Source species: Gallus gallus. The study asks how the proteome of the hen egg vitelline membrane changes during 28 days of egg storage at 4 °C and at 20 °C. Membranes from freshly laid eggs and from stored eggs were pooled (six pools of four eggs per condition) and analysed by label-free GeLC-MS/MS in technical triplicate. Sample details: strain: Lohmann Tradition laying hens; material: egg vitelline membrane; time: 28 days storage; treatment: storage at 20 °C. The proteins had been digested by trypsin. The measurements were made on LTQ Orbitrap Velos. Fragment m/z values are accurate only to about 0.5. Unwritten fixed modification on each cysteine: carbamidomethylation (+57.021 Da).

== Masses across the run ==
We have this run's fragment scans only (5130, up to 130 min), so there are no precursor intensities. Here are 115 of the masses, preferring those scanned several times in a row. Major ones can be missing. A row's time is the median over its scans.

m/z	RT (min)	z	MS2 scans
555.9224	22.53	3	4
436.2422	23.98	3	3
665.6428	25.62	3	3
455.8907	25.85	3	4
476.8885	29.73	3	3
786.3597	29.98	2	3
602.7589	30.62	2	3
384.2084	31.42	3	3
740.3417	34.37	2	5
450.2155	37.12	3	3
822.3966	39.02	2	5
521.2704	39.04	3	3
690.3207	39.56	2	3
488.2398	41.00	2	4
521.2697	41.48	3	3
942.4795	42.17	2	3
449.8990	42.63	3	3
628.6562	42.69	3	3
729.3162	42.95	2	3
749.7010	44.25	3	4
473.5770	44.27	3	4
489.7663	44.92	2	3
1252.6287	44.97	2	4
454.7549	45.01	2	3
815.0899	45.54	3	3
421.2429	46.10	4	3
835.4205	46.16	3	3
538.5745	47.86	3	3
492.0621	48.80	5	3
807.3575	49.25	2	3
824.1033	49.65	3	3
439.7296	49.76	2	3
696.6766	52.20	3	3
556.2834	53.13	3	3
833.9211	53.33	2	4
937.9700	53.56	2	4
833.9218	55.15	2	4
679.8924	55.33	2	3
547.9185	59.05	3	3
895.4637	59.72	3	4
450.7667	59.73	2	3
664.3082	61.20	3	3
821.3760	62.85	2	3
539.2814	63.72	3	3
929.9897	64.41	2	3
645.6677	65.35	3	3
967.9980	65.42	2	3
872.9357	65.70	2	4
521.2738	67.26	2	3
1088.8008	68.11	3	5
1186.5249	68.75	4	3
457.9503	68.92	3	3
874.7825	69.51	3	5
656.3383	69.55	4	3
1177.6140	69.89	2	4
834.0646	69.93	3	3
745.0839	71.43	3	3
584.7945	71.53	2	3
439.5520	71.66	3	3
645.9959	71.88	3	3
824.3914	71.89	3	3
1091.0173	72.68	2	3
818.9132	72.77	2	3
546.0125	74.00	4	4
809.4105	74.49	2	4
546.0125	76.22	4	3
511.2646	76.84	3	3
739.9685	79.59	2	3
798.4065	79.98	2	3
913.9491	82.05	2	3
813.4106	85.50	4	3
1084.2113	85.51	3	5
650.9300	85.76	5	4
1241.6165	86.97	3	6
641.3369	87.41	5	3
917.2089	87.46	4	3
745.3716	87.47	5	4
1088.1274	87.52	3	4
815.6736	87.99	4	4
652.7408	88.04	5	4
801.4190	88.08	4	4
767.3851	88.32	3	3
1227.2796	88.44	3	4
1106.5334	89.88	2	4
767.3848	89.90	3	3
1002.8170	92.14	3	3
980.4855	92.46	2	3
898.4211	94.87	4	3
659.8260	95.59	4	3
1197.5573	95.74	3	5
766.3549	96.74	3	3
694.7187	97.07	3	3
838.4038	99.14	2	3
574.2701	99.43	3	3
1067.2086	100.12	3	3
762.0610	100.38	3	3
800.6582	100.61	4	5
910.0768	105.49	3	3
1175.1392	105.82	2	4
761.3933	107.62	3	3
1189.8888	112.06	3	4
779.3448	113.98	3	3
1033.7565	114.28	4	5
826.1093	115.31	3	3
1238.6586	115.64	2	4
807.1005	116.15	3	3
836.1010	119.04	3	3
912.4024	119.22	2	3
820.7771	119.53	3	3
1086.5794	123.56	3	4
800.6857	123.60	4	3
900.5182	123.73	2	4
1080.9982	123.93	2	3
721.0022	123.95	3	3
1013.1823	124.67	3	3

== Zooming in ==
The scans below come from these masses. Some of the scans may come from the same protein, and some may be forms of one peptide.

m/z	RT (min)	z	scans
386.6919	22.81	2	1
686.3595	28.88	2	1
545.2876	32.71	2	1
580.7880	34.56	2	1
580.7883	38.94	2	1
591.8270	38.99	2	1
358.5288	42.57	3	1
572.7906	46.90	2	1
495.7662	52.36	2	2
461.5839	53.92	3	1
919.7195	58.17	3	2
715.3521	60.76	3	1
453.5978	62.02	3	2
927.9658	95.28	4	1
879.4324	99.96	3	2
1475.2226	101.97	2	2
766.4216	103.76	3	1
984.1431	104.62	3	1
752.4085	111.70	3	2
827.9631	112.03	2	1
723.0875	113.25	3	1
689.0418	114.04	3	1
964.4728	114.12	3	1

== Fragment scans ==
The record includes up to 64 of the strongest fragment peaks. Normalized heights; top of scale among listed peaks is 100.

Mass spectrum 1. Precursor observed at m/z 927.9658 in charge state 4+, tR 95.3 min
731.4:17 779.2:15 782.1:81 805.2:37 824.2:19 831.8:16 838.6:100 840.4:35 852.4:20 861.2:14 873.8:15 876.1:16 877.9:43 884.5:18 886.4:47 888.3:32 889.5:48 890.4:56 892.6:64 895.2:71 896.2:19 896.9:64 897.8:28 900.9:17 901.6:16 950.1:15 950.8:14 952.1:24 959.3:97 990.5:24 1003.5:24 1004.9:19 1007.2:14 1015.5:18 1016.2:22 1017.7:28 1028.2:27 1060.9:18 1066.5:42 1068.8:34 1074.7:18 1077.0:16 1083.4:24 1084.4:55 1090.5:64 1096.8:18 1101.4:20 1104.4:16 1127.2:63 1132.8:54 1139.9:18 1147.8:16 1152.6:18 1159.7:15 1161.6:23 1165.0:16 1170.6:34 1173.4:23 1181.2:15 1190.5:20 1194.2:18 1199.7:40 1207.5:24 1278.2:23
Identified fragments: 782.1 is y(14)++ | 805.2 is y(22)+++ | 838.6 is y(15)++ | 840.4 is b(16)++ | 890.4 is y(8) | 896.9 is b(17)++ | 959.3 is y(17)++ | 1015.5 is y(18)++ | 1017.7 is b(19)++ | 1066.5 is y(29)+++ | 1132.8 is y(31)+++ | 1170.6 is y(32)+++
Top candidate: ISIQADLHVDM(ox)GPDGNLQLLTSACRPTVQAQSTR
Est. probability: 0.98
Protein: OvoglobulinG2 type AA (G2, I0J172)

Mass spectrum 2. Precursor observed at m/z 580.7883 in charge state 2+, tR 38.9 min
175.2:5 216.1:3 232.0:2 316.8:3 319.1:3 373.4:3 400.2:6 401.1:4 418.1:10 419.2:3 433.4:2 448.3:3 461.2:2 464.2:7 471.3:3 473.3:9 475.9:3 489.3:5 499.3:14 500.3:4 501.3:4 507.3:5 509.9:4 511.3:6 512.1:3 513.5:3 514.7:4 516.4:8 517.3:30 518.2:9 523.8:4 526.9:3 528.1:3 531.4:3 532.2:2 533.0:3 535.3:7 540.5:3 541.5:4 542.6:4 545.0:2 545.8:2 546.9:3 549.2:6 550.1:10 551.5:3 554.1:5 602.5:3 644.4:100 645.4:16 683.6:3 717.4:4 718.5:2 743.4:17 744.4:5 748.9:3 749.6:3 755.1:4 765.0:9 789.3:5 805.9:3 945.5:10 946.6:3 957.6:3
Identified fragments: 175.2 is y(1) | 216.1 is b(2) | 319.1 is y(3) | 400.2 is b(3)-H2O | 418.1 is b(3) | 419.2 is b(3) iso1 | 448.3 is y(4) | 473.3 is y(8)++ | 489.3 is a(4) | 499.3 is b(4)-H2O | 517.3 is b(4) | 518.2 is b(4) iso1 | 644.4 is y(6) | 645.4 is y(6) iso1 | 743.4 is y(7) | 744.4 is y(7) iso1 | 945.5 is y(8) | 946.6 is y(8) iso1
Top candidate: NTW(ox)VPVEGSR
Est. probability: 0.90
Protein: Zona pellucida sperm-binding protein 3 (ZP3, P79762)

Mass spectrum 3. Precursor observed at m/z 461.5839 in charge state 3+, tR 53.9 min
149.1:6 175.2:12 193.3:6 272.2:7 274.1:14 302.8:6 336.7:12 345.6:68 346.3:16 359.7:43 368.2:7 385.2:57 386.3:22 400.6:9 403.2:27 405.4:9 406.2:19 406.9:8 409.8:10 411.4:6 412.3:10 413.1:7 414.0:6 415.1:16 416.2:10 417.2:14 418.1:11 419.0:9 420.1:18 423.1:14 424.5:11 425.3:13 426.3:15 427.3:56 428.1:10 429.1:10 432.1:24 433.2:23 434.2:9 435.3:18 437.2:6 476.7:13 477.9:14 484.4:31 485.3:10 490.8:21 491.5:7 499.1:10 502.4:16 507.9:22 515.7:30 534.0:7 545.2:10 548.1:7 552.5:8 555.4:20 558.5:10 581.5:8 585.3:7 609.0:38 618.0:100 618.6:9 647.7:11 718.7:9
Identified fragments: 175.2 is y(1) | 274.1 is y(2) | 359.7 is b(6)++ | 403.2 is y(3) | 490.8 is b(8)++ | 502.4 is y(4) | 507.9 is y(8)++ | 555.4 is b(9)++
Top candidate: VLRDPIYVEVR with an aluminium ion in place of three protons (+23.958 Da) (unlocalised)
Est. probability: 0.90
Protein: Zona pellucida glycoprotein 1 (ZP1, A0A8V0Z7G6)

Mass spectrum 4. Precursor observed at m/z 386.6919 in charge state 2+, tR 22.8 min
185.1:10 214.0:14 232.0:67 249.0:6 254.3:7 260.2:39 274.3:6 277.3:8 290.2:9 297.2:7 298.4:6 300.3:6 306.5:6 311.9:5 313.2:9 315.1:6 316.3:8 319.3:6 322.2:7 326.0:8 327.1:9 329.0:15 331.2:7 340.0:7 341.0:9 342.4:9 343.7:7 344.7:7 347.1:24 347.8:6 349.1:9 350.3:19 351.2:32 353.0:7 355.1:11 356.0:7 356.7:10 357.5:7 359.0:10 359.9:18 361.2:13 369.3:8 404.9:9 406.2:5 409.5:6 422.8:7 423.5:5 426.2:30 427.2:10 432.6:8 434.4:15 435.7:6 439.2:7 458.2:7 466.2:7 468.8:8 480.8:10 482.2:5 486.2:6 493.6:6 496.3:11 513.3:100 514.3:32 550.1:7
Identified fragments: 232.0 is y(2) or a(2) | 260.2 is b(2) | 329.0 is b(3)-H2O or y(3) | 347.1 is b(3) | 426.2 is y(4) | 427.2 is y(4) iso1 | 513.3 is y(5) | 514.3 is y(5) iso1
Top candidate: CVSPPGR
Est. probability: 0.95
Protein: Zona pellucida glycoprotein 1 (ZP1, A0A8V0Z7G6)

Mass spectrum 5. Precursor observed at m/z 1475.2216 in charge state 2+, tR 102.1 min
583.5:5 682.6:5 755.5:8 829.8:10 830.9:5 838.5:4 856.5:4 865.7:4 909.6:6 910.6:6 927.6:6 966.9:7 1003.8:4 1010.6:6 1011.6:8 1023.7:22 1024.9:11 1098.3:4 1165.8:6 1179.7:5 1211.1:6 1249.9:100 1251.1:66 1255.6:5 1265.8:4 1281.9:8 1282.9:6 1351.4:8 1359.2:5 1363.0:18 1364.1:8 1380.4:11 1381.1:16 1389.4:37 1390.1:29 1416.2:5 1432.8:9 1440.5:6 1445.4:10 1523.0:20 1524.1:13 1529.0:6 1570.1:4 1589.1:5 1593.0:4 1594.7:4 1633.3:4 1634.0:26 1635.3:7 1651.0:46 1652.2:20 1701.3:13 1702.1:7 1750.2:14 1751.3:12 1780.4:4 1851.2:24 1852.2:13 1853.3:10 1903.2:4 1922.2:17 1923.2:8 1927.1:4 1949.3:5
Identified fragments: 583.5 is y(5) | 682.6 is y(6) | 829.8 is y(7) | 830.9 is y(7) iso1 | 909.6 is b(8)-H2O | 927.6 is b(8) | 966.9 is y(8) | 1010.6 is b(9)-H2O | 1011.6 is b(9)-NH3 | 1023.7 is y(9) | 1024.9 is y(9) iso1 | 1249.9 is y(11) | 1363.0 is y(12) | 1364.1 is y(12) iso1 | 1380.4 is y(24)-H2O++ | 1389.4 is y(24)++ | 1523.0 is y(13) | 1524.1 is y(13) iso1 | 1634.0 is y(14)-NH3 | 1651.0 is y(14) | 1652.2 is y(14) iso1 | 1750.2 is y(15) | 1751.3 is y(15) iso1 | 1851.2 is y(16) | 1852.2 is y(16) iso1 | 1922.2 is y(17) | 1923.2 is y(17) iso1 | 1927.1 is b(17)
Top candidate: ATPCYYGNTATVQCLPEGHFVLVVPR
Est. probability: 0.99
Protein: Zona pellucida glycoprotein 1 (ZP1, A0A8V0Z7G6)

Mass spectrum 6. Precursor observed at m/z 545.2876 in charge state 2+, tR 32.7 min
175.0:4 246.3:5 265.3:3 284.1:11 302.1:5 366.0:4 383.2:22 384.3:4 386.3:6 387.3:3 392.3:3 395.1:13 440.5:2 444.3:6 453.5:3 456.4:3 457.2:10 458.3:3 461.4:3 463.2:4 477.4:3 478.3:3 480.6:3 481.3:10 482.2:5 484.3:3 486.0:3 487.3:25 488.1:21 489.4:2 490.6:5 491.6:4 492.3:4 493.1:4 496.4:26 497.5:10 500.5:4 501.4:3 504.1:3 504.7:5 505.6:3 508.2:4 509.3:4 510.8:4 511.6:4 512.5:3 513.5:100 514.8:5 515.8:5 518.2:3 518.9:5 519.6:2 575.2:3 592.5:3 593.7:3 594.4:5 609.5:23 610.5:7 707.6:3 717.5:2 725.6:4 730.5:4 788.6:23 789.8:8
Identified fragments: no ion series assigned
Top candidate: unidentified

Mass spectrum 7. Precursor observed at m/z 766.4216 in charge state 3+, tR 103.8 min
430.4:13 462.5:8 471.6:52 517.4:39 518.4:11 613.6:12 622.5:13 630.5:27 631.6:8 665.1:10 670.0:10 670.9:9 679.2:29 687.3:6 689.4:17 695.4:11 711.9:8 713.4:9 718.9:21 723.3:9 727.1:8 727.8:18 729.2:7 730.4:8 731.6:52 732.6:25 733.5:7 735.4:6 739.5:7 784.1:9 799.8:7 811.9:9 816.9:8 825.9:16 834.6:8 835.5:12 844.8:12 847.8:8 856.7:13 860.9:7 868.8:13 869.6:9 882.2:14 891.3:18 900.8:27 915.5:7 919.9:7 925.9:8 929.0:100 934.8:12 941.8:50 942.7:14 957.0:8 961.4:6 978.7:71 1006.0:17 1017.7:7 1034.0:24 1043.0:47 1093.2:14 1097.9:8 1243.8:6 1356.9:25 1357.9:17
Identified fragments: 430.4 is y(4) | 471.6 is y(9)++ | 517.4 is y(5) | 518.4 is y(5) iso1 | 622.5 is b(11)++ | 630.5 is y(6) | 631.6 is y(6) iso1 | 670.0 is b(12)-H2O++ | 679.2 is b(12)++ | 695.4 is y(19)+++ | 727.8 is b(13)++ | 729.2 is y(20)+++ | 731.6 is y(7) | 732.6 is y(7) iso1 | 784.1 is b(14)++ | 847.8 is y(15)-H2O++ | 856.7 is y(15)++ | 882.2 is b(16)-H2O++ | 891.3 is b(16)++ or y(16)-H2O++ | 929.0 is y(17)++ | 934.8 is b(17)++ | 941.8 is y(9) | 942.7 is y(9) iso1 | 1243.8 is b(11) | 1356.9 is b(12) | 1357.9 is b(12) iso1
Top candidate: ITQVGSLYHEDLPITLSAALR
Est. probability: 0.99
Protein: OvoglobulinG2 type AA (G2, I0J172)

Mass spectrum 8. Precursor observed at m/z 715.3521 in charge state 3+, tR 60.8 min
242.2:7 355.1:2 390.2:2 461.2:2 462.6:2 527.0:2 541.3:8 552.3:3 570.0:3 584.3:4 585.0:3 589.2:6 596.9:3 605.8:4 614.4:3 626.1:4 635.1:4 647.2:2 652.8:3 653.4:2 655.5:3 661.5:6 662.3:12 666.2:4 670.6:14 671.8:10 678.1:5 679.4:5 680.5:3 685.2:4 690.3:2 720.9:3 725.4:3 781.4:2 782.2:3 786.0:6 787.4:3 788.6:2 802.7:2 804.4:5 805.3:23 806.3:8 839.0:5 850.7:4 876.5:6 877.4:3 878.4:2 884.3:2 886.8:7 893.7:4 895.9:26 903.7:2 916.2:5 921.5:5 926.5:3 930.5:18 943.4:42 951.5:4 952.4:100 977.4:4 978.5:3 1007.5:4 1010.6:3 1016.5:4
Identified fragments: 242.2 is b(2) | 541.3 is y(4) | 662.3 is b(12)-NH3++ | 670.6 is b(12)++ | 805.3 is y(6) | 806.3 is y(6) iso1 | 876.5 is y(7) | 877.4 is y(7) iso1 | 895.9 is y(15)++ | 943.4 is y(16)-H2O++ or y(16)-NH3++ | 952.4 is y(16)++ | 977.4 is y(8) | 978.5 is y(8) iso1
Top candidate: LQLNNLRAEDTATYYCAK
Est. probability: 0.99
Protein: Ig-like domain-containing protein (A0A8V0XL67)

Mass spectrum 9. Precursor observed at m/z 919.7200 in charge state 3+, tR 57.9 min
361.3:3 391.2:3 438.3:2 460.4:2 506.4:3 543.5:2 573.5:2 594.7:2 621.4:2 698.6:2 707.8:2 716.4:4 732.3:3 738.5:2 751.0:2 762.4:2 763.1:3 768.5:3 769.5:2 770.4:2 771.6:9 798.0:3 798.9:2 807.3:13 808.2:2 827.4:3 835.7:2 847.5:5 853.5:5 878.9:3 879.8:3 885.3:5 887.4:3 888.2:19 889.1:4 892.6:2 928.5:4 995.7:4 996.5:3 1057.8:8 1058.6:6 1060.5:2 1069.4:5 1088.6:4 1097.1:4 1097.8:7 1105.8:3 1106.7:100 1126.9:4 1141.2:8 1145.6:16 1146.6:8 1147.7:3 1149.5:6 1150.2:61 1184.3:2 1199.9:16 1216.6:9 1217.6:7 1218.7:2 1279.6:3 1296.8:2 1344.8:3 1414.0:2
Identified fragments: 361.3 is b(3) | 391.2 is y(3) | 460.4 is b(4) | 506.4 is y(4) | 621.4 is y(5) | 768.5 is y(6) | 771.6 is b(14)++ | 807.3 is b(15)++ | 835.7 is b(16)++ | 928.5 is y(7) | 995.7 is b(18)++ | 1057.8 is y(18)++ | 1088.6 is y(8) | 1145.6 is y(9) | 1146.6 is y(9) iso1 | 1216.6 is y(10) | 1217.6 is y(10) iso1 | 1344.8 is y(11) | 1414.0 is b(13)
Top candidate: LSCVSPPGRDACLQAGCCFDDTDR
Est. probability: 0.99
Protein: Zona pellucida glycoprotein 1 (ZP1, A0A8V0Z7G6)

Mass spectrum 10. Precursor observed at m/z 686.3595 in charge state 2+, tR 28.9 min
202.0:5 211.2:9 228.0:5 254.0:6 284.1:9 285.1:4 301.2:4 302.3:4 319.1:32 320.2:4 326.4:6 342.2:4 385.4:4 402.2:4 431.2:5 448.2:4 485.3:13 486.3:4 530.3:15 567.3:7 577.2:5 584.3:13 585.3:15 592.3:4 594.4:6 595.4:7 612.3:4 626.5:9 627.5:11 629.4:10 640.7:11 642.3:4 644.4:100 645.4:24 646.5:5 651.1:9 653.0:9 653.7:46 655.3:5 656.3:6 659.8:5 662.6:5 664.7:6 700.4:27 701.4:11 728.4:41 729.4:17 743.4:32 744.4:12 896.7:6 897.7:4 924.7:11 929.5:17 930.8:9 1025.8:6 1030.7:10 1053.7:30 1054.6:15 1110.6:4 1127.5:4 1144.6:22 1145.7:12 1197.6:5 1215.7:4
Relative to scan 2, this peptide measures about 211.14 Da heavier. Recurring here: that scan's y(3), y(4), y(6) and y(7). Shifted by that mass: that scan's b(3) to 629.4 (b(5) here), b(4) to 728.4 (b(6) here).
Identified fragments: 211.2 is b(2)-NH3 | 301.2 is y(3)-H2O | 319.1 is y(3) | 342.2 is b(3) | 431.2 is y(4)-NH3 | 448.2 is y(4) | 530.3 is y(5)-NH3 | 612.3 is b(5)-NH3 | 626.5 is y(6)-H2O | 629.4 is b(5) | 644.4 is y(6) | 645.4 is y(6) iso1 | 651.1 is y(11)++ | 700.4 is a(6) | 728.4 is b(6) | 729.4 is b(6) iso1 | 743.4 is y(7) | 744.4 is y(7) iso1 | 924.7 is b(8) | 929.5 is y(8) | 1030.7 is y(9) | 1053.7 is b(9) | 1054.6 is b(9) iso1 | 1110.6 is b(10) | 1127.5 is y(10)-NH3 | 1144.6 is y(10) | 1145.7 is y(10) iso1 | 1197.6 is b(11)
Top candidate: ARNTWVPVEGSR
Est. probability: 0.99
Protein: Zona pellucida sperm-binding protein 3 (ZP3, P79762)

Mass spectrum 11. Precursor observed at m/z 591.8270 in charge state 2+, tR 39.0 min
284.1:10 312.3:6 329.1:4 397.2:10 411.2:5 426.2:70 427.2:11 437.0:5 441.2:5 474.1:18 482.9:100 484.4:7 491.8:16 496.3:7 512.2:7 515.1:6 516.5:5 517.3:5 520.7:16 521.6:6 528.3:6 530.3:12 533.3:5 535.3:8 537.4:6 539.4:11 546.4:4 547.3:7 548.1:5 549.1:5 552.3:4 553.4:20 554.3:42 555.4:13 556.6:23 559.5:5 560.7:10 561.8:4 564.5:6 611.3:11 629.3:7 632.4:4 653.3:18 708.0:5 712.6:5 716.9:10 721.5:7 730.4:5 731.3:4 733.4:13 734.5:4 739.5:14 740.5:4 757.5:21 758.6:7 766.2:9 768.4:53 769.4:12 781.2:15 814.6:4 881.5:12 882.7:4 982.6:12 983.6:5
Identified fragments: 284.1 is b(3)-H2O | 329.1 is y(3) | 397.2 is b(4)-H2O | 426.2 is y(4) | 427.2 is y(4) iso1 | 482.9 is y(9)-H2O++ | 491.8 is y(9)++ | 512.2 is b(5)-H2O | 530.3 is b(5) | 535.3 is y(10)++ | 554.3 is y(5) | 555.4 is y(5) iso1 | 611.3 is b(6)-H2O | 629.3 is b(6) | 653.3 is y(6) | 739.5 is b(7)-H2O | 757.5 is b(7) | 758.6 is b(7) iso1 | 768.4 is y(7) | 769.4 is y(7) iso1 | 881.5 is y(8) | 882.7 is y(8) iso1 | 982.6 is y(9) | 983.6 is y(9) iso1
Top candidate: ISTIDVQPGPR
Est. probability: 0.99
Protein: Zona pellucida glycoprotein 1 (ZP1, A0A8V0Z7G6)

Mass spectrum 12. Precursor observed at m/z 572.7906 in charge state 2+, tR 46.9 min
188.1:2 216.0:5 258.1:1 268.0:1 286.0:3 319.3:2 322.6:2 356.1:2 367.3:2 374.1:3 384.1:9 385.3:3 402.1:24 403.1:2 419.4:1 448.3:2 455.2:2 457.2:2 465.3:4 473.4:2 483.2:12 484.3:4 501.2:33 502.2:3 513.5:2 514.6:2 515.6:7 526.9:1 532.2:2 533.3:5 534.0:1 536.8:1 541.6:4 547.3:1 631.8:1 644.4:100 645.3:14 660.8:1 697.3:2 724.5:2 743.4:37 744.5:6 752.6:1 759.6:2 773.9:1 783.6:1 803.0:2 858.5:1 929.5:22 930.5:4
Relative to scan 2, the neutral mass is about 16.00 Da lighter. The peaks in common include that scan's b(2), y(6) and y(7). Moved by the same mass, divided by the ion's charge: scan 2's b(3) to 402.1, b(4) to 501.2, y(8) to 929.5, y(8)++ to 465.3.
Identified fragments: 216.0 is b(2) | 322.6 is y(6)++ | 374.1 is a(3) | 384.1 is b(3)-H2O | 402.1 is b(3) | 403.1 is b(3) iso1 | 465.3 is y(8)++ | 483.2 is b(4)-H2O | 501.2 is b(4) | 502.2 is b(4) iso1 | 644.4 is y(6) | 645.3 is y(6) iso1 | 743.4 is y(7) | 744.5 is y(7) iso1 | 929.5 is y(8) | 930.5 is y(8) iso1
Top candidate: NTWVPVEGSR
Est. probability: 0.99
Protein: Zona pellucida sperm-binding protein 3 (ZP3, P79762)

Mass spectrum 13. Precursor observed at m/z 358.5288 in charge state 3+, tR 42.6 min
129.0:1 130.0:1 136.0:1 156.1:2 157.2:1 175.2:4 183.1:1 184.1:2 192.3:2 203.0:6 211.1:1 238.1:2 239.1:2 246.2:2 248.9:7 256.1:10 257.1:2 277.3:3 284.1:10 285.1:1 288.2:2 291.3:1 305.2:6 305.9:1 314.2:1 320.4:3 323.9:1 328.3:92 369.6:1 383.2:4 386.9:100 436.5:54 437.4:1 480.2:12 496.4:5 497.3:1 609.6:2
Identified fragments: 175.2 is y(1) | 203.0 is b(2) | 246.2 is y(2) | 248.9 is y(4)++ | 284.1 is b(3)-H2O | 305.2 is y(5)++ | 383.2 is y(3) | 386.9 is y(6)++ | 436.5 is y(7)++ | 480.2 is y(8)++ | 496.4 is y(4) | 497.3 is y(4) iso1
Top candidate: DSVYILHAR
Est. probability: 0.99
Protein: Zona pellucida glycoprotein 1 (ZP1, A0A8V0Z7G6)

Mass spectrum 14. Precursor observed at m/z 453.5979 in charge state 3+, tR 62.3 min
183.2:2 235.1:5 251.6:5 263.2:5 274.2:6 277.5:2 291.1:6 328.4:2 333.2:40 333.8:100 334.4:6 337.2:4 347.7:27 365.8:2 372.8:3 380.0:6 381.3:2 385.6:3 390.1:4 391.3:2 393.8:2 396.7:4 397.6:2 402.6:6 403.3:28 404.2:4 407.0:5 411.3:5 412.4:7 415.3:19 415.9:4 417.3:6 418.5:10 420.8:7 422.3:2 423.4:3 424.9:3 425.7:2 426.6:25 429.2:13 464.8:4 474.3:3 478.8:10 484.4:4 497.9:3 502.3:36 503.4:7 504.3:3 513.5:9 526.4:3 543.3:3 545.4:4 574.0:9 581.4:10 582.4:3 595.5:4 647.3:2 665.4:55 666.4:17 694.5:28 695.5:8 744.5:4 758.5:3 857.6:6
Relative to scan 3, the neutral mass is about 23.96 Da lighter. Recurring here: that scan's y(2), y(3) and y(4). Shifted by that mass, divided by the ion's charge: that scan's b(6)++ to 347.7, b(8)++ to 478.8.
Identified fragments: 274.2 is y(2) | 333.2 is y(5)++ | 347.7 is b(6)++ | 403.3 is y(3) | 404.2 is y(3) iso1 | 429.2 is b(7)++ or y(7)-H2O++ | 478.8 is b(8)++ | 502.3 is y(4) | 503.4 is y(4) iso1 | 574.0 is y(9)++ | 581.4 is b(5) | 582.4 is b(5) iso1 | 665.4 is y(5) | 666.4 is y(5) iso1 | 694.5 is b(6) | 695.5 is b(6) iso1 | 857.6 is b(7)
Top candidate: VLRDPIYVEVR
Est. probability: 0.99
Protein: Zona pellucida glycoprotein 1 (ZP1, A0A8V0Z7G6)

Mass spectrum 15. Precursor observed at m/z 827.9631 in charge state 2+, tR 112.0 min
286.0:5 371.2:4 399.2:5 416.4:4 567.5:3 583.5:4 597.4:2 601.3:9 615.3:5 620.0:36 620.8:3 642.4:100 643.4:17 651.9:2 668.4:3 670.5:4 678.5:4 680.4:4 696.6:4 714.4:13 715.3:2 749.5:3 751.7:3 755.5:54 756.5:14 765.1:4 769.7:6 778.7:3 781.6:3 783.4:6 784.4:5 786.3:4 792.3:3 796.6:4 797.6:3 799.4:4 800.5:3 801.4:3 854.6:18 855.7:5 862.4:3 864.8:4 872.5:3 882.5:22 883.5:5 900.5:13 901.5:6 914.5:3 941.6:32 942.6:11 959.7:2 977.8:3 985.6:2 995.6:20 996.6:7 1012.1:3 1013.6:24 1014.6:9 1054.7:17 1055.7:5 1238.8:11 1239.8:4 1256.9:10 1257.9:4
Identified fragments: 371.2 is a(4) | 416.4 is y(4) | 583.5 is b(5)-H2O | 601.3 is b(5) | 620.0 is y(11)-H2O++ | 642.4 is y(6) | 643.4 is y(6) iso1 | 714.4 is b(6) | 715.3 is b(6) iso1 | 755.5 is y(7) | 756.5 is y(7) iso1 | 783.4 is b(7)-H2O | 801.4 is b(7) | 854.6 is y(8) | 855.7 is y(8) iso1 | 872.5 is a(8) | 882.5 is b(8)-H2O | 883.5 is b(8)-H2O iso1 | 900.5 is b(8) | 901.5 is b(8) iso1 | 941.6 is y(9) | 942.6 is y(9) iso1 | 985.6 is a(9) | 995.6 is b(9)-H2O | 996.6 is b(9)-H2O iso1 | 1013.6 is b(9) | 1014.6 is b(9) iso1 | 1054.7 is y(10) | 1055.7 is y(10) iso1 | 1238.8 is y(11)-H2O | 1256.9 is y(11) | 1257.9 is y(11) iso1
Top candidate: VADLW(ox)LSVIPEAGLR
Est. probability: 0.75
Alternatives: anything else (0.25)
Protein: OvoglobulinG2 type AA (G2, I0J172), if the peptide is right

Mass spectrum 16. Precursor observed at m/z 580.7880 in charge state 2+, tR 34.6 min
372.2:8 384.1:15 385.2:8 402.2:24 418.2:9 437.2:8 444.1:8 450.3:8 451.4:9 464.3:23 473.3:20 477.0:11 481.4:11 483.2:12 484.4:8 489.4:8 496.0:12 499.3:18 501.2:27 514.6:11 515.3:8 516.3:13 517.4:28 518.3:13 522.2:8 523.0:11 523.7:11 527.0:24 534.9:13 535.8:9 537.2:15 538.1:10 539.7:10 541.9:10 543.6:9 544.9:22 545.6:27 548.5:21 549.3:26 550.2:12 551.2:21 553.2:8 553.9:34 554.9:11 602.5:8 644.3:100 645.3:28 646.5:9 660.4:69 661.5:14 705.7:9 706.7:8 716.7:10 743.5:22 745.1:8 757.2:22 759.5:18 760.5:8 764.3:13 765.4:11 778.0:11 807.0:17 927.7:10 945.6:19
Identified fragments: 384.1 is b(3)-H2O | 402.2 is b(3) | 473.3 is a(4) or y(8)++ | 483.2 is b(4)-H2O | 501.2 is b(4) | 660.4 is y(6) | 661.5 is y(6) iso1 | 759.5 is y(7) | 760.5 is y(7) iso1 | 945.6 is y(8)
Top candidate: NTWVP(ox)VEGSR
Est. probability: 0.30
Alternatives: anything else (0.70)
Protein: Zona pellucida sperm-binding protein 3 (ZP3, P79762), if the peptide is right

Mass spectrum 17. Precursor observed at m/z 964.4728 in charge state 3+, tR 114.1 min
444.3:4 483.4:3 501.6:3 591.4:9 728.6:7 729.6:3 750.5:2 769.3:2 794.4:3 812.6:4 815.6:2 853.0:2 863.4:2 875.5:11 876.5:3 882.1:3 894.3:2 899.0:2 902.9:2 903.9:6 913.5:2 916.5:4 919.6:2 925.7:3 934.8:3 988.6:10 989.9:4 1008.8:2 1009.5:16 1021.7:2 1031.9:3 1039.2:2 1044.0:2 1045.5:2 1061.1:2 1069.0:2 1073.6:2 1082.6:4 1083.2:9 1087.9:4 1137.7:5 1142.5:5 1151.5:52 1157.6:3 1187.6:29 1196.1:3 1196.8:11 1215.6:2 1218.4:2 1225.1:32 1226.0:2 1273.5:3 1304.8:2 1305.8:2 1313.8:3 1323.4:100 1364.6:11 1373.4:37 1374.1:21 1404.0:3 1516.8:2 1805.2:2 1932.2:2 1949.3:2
Identified fragments: 444.3 is y(4) | 483.4 is b(5)-H2O | 591.4 is y(5) | 728.6 is y(6) | 729.6 is y(6) iso1 | 875.5 is y(7) | 876.5 is y(7) iso1 | 988.6 is y(8) | 1009.5 is b(19)++ | 1073.6 is b(20)-H2O++ | 1082.6 is b(20)++ | 1087.9 is y(9) | 1151.5 is b(21)++ | 1187.6 is y(21)-NH3++ or y(21)-H2O++ | 1196.1 is y(21)++ | 1273.5 is b(23)++ | 1305.8 is y(11) | 1313.8 is b(24)-H2O++ | 1364.6 is b(25)-H2O++ or b(25)-NH3++ | 1373.4 is b(25)++
Top candidate: LASTQPGCQPTQTTDAFVLFHFPVTQ
Est. probability: 0.90
Protein: Zona pellucida glycoprotein 1 (ZP1, A0A8V0Z7G6)

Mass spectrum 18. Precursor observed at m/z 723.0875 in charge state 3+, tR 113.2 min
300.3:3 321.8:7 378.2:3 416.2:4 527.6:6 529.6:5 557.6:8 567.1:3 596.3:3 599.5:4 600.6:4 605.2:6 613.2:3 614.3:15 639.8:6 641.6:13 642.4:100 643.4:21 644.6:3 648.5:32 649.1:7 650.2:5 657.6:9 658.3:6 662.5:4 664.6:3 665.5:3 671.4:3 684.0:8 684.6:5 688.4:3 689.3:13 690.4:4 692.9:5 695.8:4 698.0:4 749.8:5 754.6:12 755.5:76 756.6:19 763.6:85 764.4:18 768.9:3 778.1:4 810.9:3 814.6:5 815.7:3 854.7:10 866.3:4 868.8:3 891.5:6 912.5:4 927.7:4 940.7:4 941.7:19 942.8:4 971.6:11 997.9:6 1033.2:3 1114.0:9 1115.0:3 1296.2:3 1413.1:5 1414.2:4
Identified fragments: 321.8 is y(6)++ | 529.6 is b(5) | 557.6 is b(10)++ | 614.3 is b(11)++ | 642.4 is y(6) | 643.4 is y(6) iso1 | 648.5 is b(12)-H2O++ | 657.6 is b(12)++ | 754.6 is b(14)-H2O++ | 755.5 is y(7) | 756.6 is y(7) iso1 | 763.6 is b(14)++ | 814.6 is b(8) | 854.7 is y(8) | 927.7 is b(9) | 940.7 is b(18)++ | 941.7 is y(9) | 942.8 is y(9) iso1 | 1114.0 is b(10) | 1115.0 is b(10) iso1 | 1413.1 is b(13) | 1414.2 is b(13) iso1
Top candidate: ITSVKVADLWLSVIPEAGLR
Est. probability: 0.99
Protein: OvoglobulinG2 type AA (G2, I0J172)

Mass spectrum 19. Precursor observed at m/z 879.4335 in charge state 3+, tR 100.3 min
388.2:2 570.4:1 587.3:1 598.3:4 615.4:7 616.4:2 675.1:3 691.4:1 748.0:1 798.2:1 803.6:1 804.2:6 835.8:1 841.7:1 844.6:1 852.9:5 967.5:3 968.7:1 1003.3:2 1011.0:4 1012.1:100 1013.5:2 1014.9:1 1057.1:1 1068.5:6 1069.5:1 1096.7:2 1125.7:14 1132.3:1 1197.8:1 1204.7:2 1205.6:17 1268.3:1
Identified fragments: no ion series assigned
Top candidate: no confident match

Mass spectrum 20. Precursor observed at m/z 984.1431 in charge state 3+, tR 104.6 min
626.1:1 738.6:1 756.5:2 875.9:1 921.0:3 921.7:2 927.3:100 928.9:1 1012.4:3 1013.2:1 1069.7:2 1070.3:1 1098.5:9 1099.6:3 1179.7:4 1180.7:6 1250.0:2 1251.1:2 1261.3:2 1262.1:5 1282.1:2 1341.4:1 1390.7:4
Identified fragments: 921.0 is y(24)-H2O+++ | 1098.5 is y(20)++ | 1179.7 is y(21)++
Top candidate: ATPCYYGNTATVQ(deam)CLPEGHFVLVVPR
Est. probability: 0.50
Alternatives: ATPCYYGN(deam)TATVQCLPEGHFVLVVPR (0.10); anything else (0.40)
These differ only in where the modification sits.
Protein: Zona pellucida glycoprotein 1 (ZP1, A0A8V0Z7G6), if the peptide is right

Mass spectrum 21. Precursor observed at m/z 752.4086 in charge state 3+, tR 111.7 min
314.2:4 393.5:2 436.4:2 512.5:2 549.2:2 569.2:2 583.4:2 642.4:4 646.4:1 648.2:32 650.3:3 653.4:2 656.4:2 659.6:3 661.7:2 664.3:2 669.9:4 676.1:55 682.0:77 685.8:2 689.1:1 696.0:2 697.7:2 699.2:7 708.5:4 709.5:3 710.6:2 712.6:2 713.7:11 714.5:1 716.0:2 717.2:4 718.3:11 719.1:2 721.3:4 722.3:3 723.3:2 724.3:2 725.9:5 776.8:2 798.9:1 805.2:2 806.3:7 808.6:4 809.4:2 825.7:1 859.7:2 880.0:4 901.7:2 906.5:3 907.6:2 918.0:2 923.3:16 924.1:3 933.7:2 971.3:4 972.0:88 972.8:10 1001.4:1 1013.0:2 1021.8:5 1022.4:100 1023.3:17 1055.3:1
Identified fragments: 314.2 is b(3) | 549.2 is y(4) | 648.2 is y(17)+++ | 650.3 is y(5) | 682.0 is y(18)+++ | 699.2 is y(12)++ | 713.7 is y(19)-H2O+++ or y(19)-NH3+++ | 721.3 is y(6) | 923.3 is y(16)++ | 972.0 is y(17)++ | 1022.4 is y(18)++
Top candidate: VITPSFVDIFISKSATLTCR
Est. probability: 0.90
Protein: Ig mu chain C region (P01875)

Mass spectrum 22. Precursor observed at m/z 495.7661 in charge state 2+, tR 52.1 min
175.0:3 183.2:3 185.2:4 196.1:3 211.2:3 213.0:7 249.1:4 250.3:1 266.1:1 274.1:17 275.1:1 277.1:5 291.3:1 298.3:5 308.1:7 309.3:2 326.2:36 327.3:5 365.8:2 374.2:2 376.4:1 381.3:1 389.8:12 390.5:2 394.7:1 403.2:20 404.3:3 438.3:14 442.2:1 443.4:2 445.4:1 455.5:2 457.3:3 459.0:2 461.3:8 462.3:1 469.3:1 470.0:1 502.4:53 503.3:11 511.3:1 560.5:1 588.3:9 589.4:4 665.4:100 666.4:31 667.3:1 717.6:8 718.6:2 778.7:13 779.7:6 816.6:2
Against scan 14, this peptide measures about 368.25 Da lighter. The peaks in common include scan 14's y(2), y(3), y(4) and y(5). Shifted by that mass, divided by the ion's charge: that scan's b(5) to 213.0 (b(2) here), b(6) to 326.2 (b(3) here), y(9)++ to 389.8 (y(6)++ here).
Identified fragments: 175.0 is y(1) | 185.2 is a(2) | 213.0 is b(2) | 274.1 is y(2) | 298.3 is a(3) | 308.1 is b(3)-H2O | 326.2 is b(3) | 389.8 is y(6)++ | 403.2 is y(3) | 404.3 is y(3) iso1 | 438.3 is y(7)++ | 461.3 is a(4) | 502.4 is y(4) | 503.3 is y(4) iso1 | 588.3 is b(5) | 589.4 is b(5) iso1 | 665.4 is y(5) | 666.4 is y(5) iso1 | 778.7 is y(6) | 779.7 is y(6) iso1 | 816.6 is b(7)
Top candidate: DPIYVEVR
Est. probability: 0.99
Protein: Zona pellucida glycoprotein 1 (ZP1, A0A8V0Z7G6)

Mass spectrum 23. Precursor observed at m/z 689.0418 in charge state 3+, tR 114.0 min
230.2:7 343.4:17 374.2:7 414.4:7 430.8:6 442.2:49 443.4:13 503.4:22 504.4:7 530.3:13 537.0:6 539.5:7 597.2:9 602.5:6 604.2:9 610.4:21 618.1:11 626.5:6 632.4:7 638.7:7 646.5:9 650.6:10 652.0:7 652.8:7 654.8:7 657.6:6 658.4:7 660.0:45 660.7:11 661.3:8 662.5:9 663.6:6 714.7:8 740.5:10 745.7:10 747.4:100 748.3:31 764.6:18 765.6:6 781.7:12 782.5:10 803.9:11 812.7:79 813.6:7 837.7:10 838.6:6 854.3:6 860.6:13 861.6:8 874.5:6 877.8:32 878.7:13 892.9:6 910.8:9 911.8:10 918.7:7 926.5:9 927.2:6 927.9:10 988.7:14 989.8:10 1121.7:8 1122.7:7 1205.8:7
Identified fragments: 230.2 is b(2) | 343.4 is b(3) | 414.4 is a(4) | 430.8 is y(7)++ | 442.2 is b(4) | 443.4 is b(4) iso1 | 503.4 is y(4) | 504.4 is y(4) iso1 | 632.4 is y(5)-H2O | 638.7 is b(6) | 650.6 is y(5) | 660.0 is b(13)++ | 714.7 is y(13)++ | 747.4 is y(6) | 748.3 is y(6) iso1 | 812.7 is y(15)++ | 860.6 is y(7) | 861.6 is y(7) iso1 | 918.7 is y(17)++ | 988.7 is y(8) | 989.8 is y(8) iso1 | 1205.8 is b(12)
Top candidate: TQLVPVGPATLQLPFPSHY
Est. probability: 0.99
Protein: Zona pellucida glycoprotein 1 (ZP1, A0A8V0Z7G6)

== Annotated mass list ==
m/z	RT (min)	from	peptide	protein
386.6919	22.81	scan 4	CVSPPGR	ZP1
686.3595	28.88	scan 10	ARNTWVPVEGSR	ZP3
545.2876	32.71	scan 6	unassigned	-
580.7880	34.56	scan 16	NTWVP(ox)VEGSR (only a guess)	ZP3, if the peptide is right
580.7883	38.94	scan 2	NTW(ox)VPVEGSR	ZP3
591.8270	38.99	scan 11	ISTIDVQPGPR	ZP1
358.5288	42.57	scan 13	DSVYILHAR	ZP1
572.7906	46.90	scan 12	NTWVPVEGSR	ZP3
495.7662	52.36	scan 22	DPIYVEVR	ZP1
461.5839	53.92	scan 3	VLRDPIYVEVR with an aluminium ion in place of three protons (+23.958 Da); the site is not settled	ZP1
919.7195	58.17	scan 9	LSCVSPPGRDACLQAGCCFDDTDR	ZP1
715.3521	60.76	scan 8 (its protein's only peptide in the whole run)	LQLNNLRAEDTATYYCAK	Ig-like domain-containing protein (A0A8V0XL67) (rests on one peptide)
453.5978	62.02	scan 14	VLRDPIYVEVR	ZP1
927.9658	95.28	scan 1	ISIQADLHVDM(ox)GPDGNLQLLTSACRPTVQAQSTR	OvoglobulinG2 type AA (I0J172)
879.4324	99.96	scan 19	unassigned	-
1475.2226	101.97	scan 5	ATPCYYGNTATVQCLPEGHFVLVVPR	ZP1
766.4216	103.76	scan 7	ITQVGSLYHEDLPITLSAALR	OvoglobulinG2 type AA (I0J172)
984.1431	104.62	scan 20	ATPCYYGNTATVQ(deam)CLPEGHFVLVVPR (uncertain)	ZP1, if the peptide is right
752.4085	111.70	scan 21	VITPSFVDIFISKSATLTCR	Ig mu chain C region (P01875)
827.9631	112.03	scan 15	VADLW(ox)LSVIPEAGLR (uncertain)	OvoglobulinG2 type AA (I0J172), if the peptide is right
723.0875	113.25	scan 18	ITSVKVADLWLSVIPEAGLR	OvoglobulinG2 type AA (I0J172)
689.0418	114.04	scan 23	TQLVPVGPATLQLPFPSHY	ZP1
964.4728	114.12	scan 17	LASTQPGCQPTQTTDAFVLFHFPVTQ	ZP1

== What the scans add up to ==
- Scans 1, 7 and 18: 3 peptides of OvoglobulinG2 type AA (G2, I0J172). These scans cover residues 67-86, 107-140 and 281-301 of its 439 residues. Scan 15 may belong here too.
- Scans 2, 10 and 12: 2 peptides of Zona pellucida sperm-binding protein 3 (ZP3, P79762). These scans cover residues 318-329 of its 437 residues. Scan 16 may belong here too.
- Scans 3, 4, 5, 9, 11, 13, 14, 17, 22 and 23: 9 peptides of Zona pellucida glycoprotein 1 (ZP1, A0A8V0Z7G6). These scans cover residues 655-704, 718-743, 762-772, 778-786, 842-852 and 898-916 of its 1100 residues. Scan 20 may belong here too.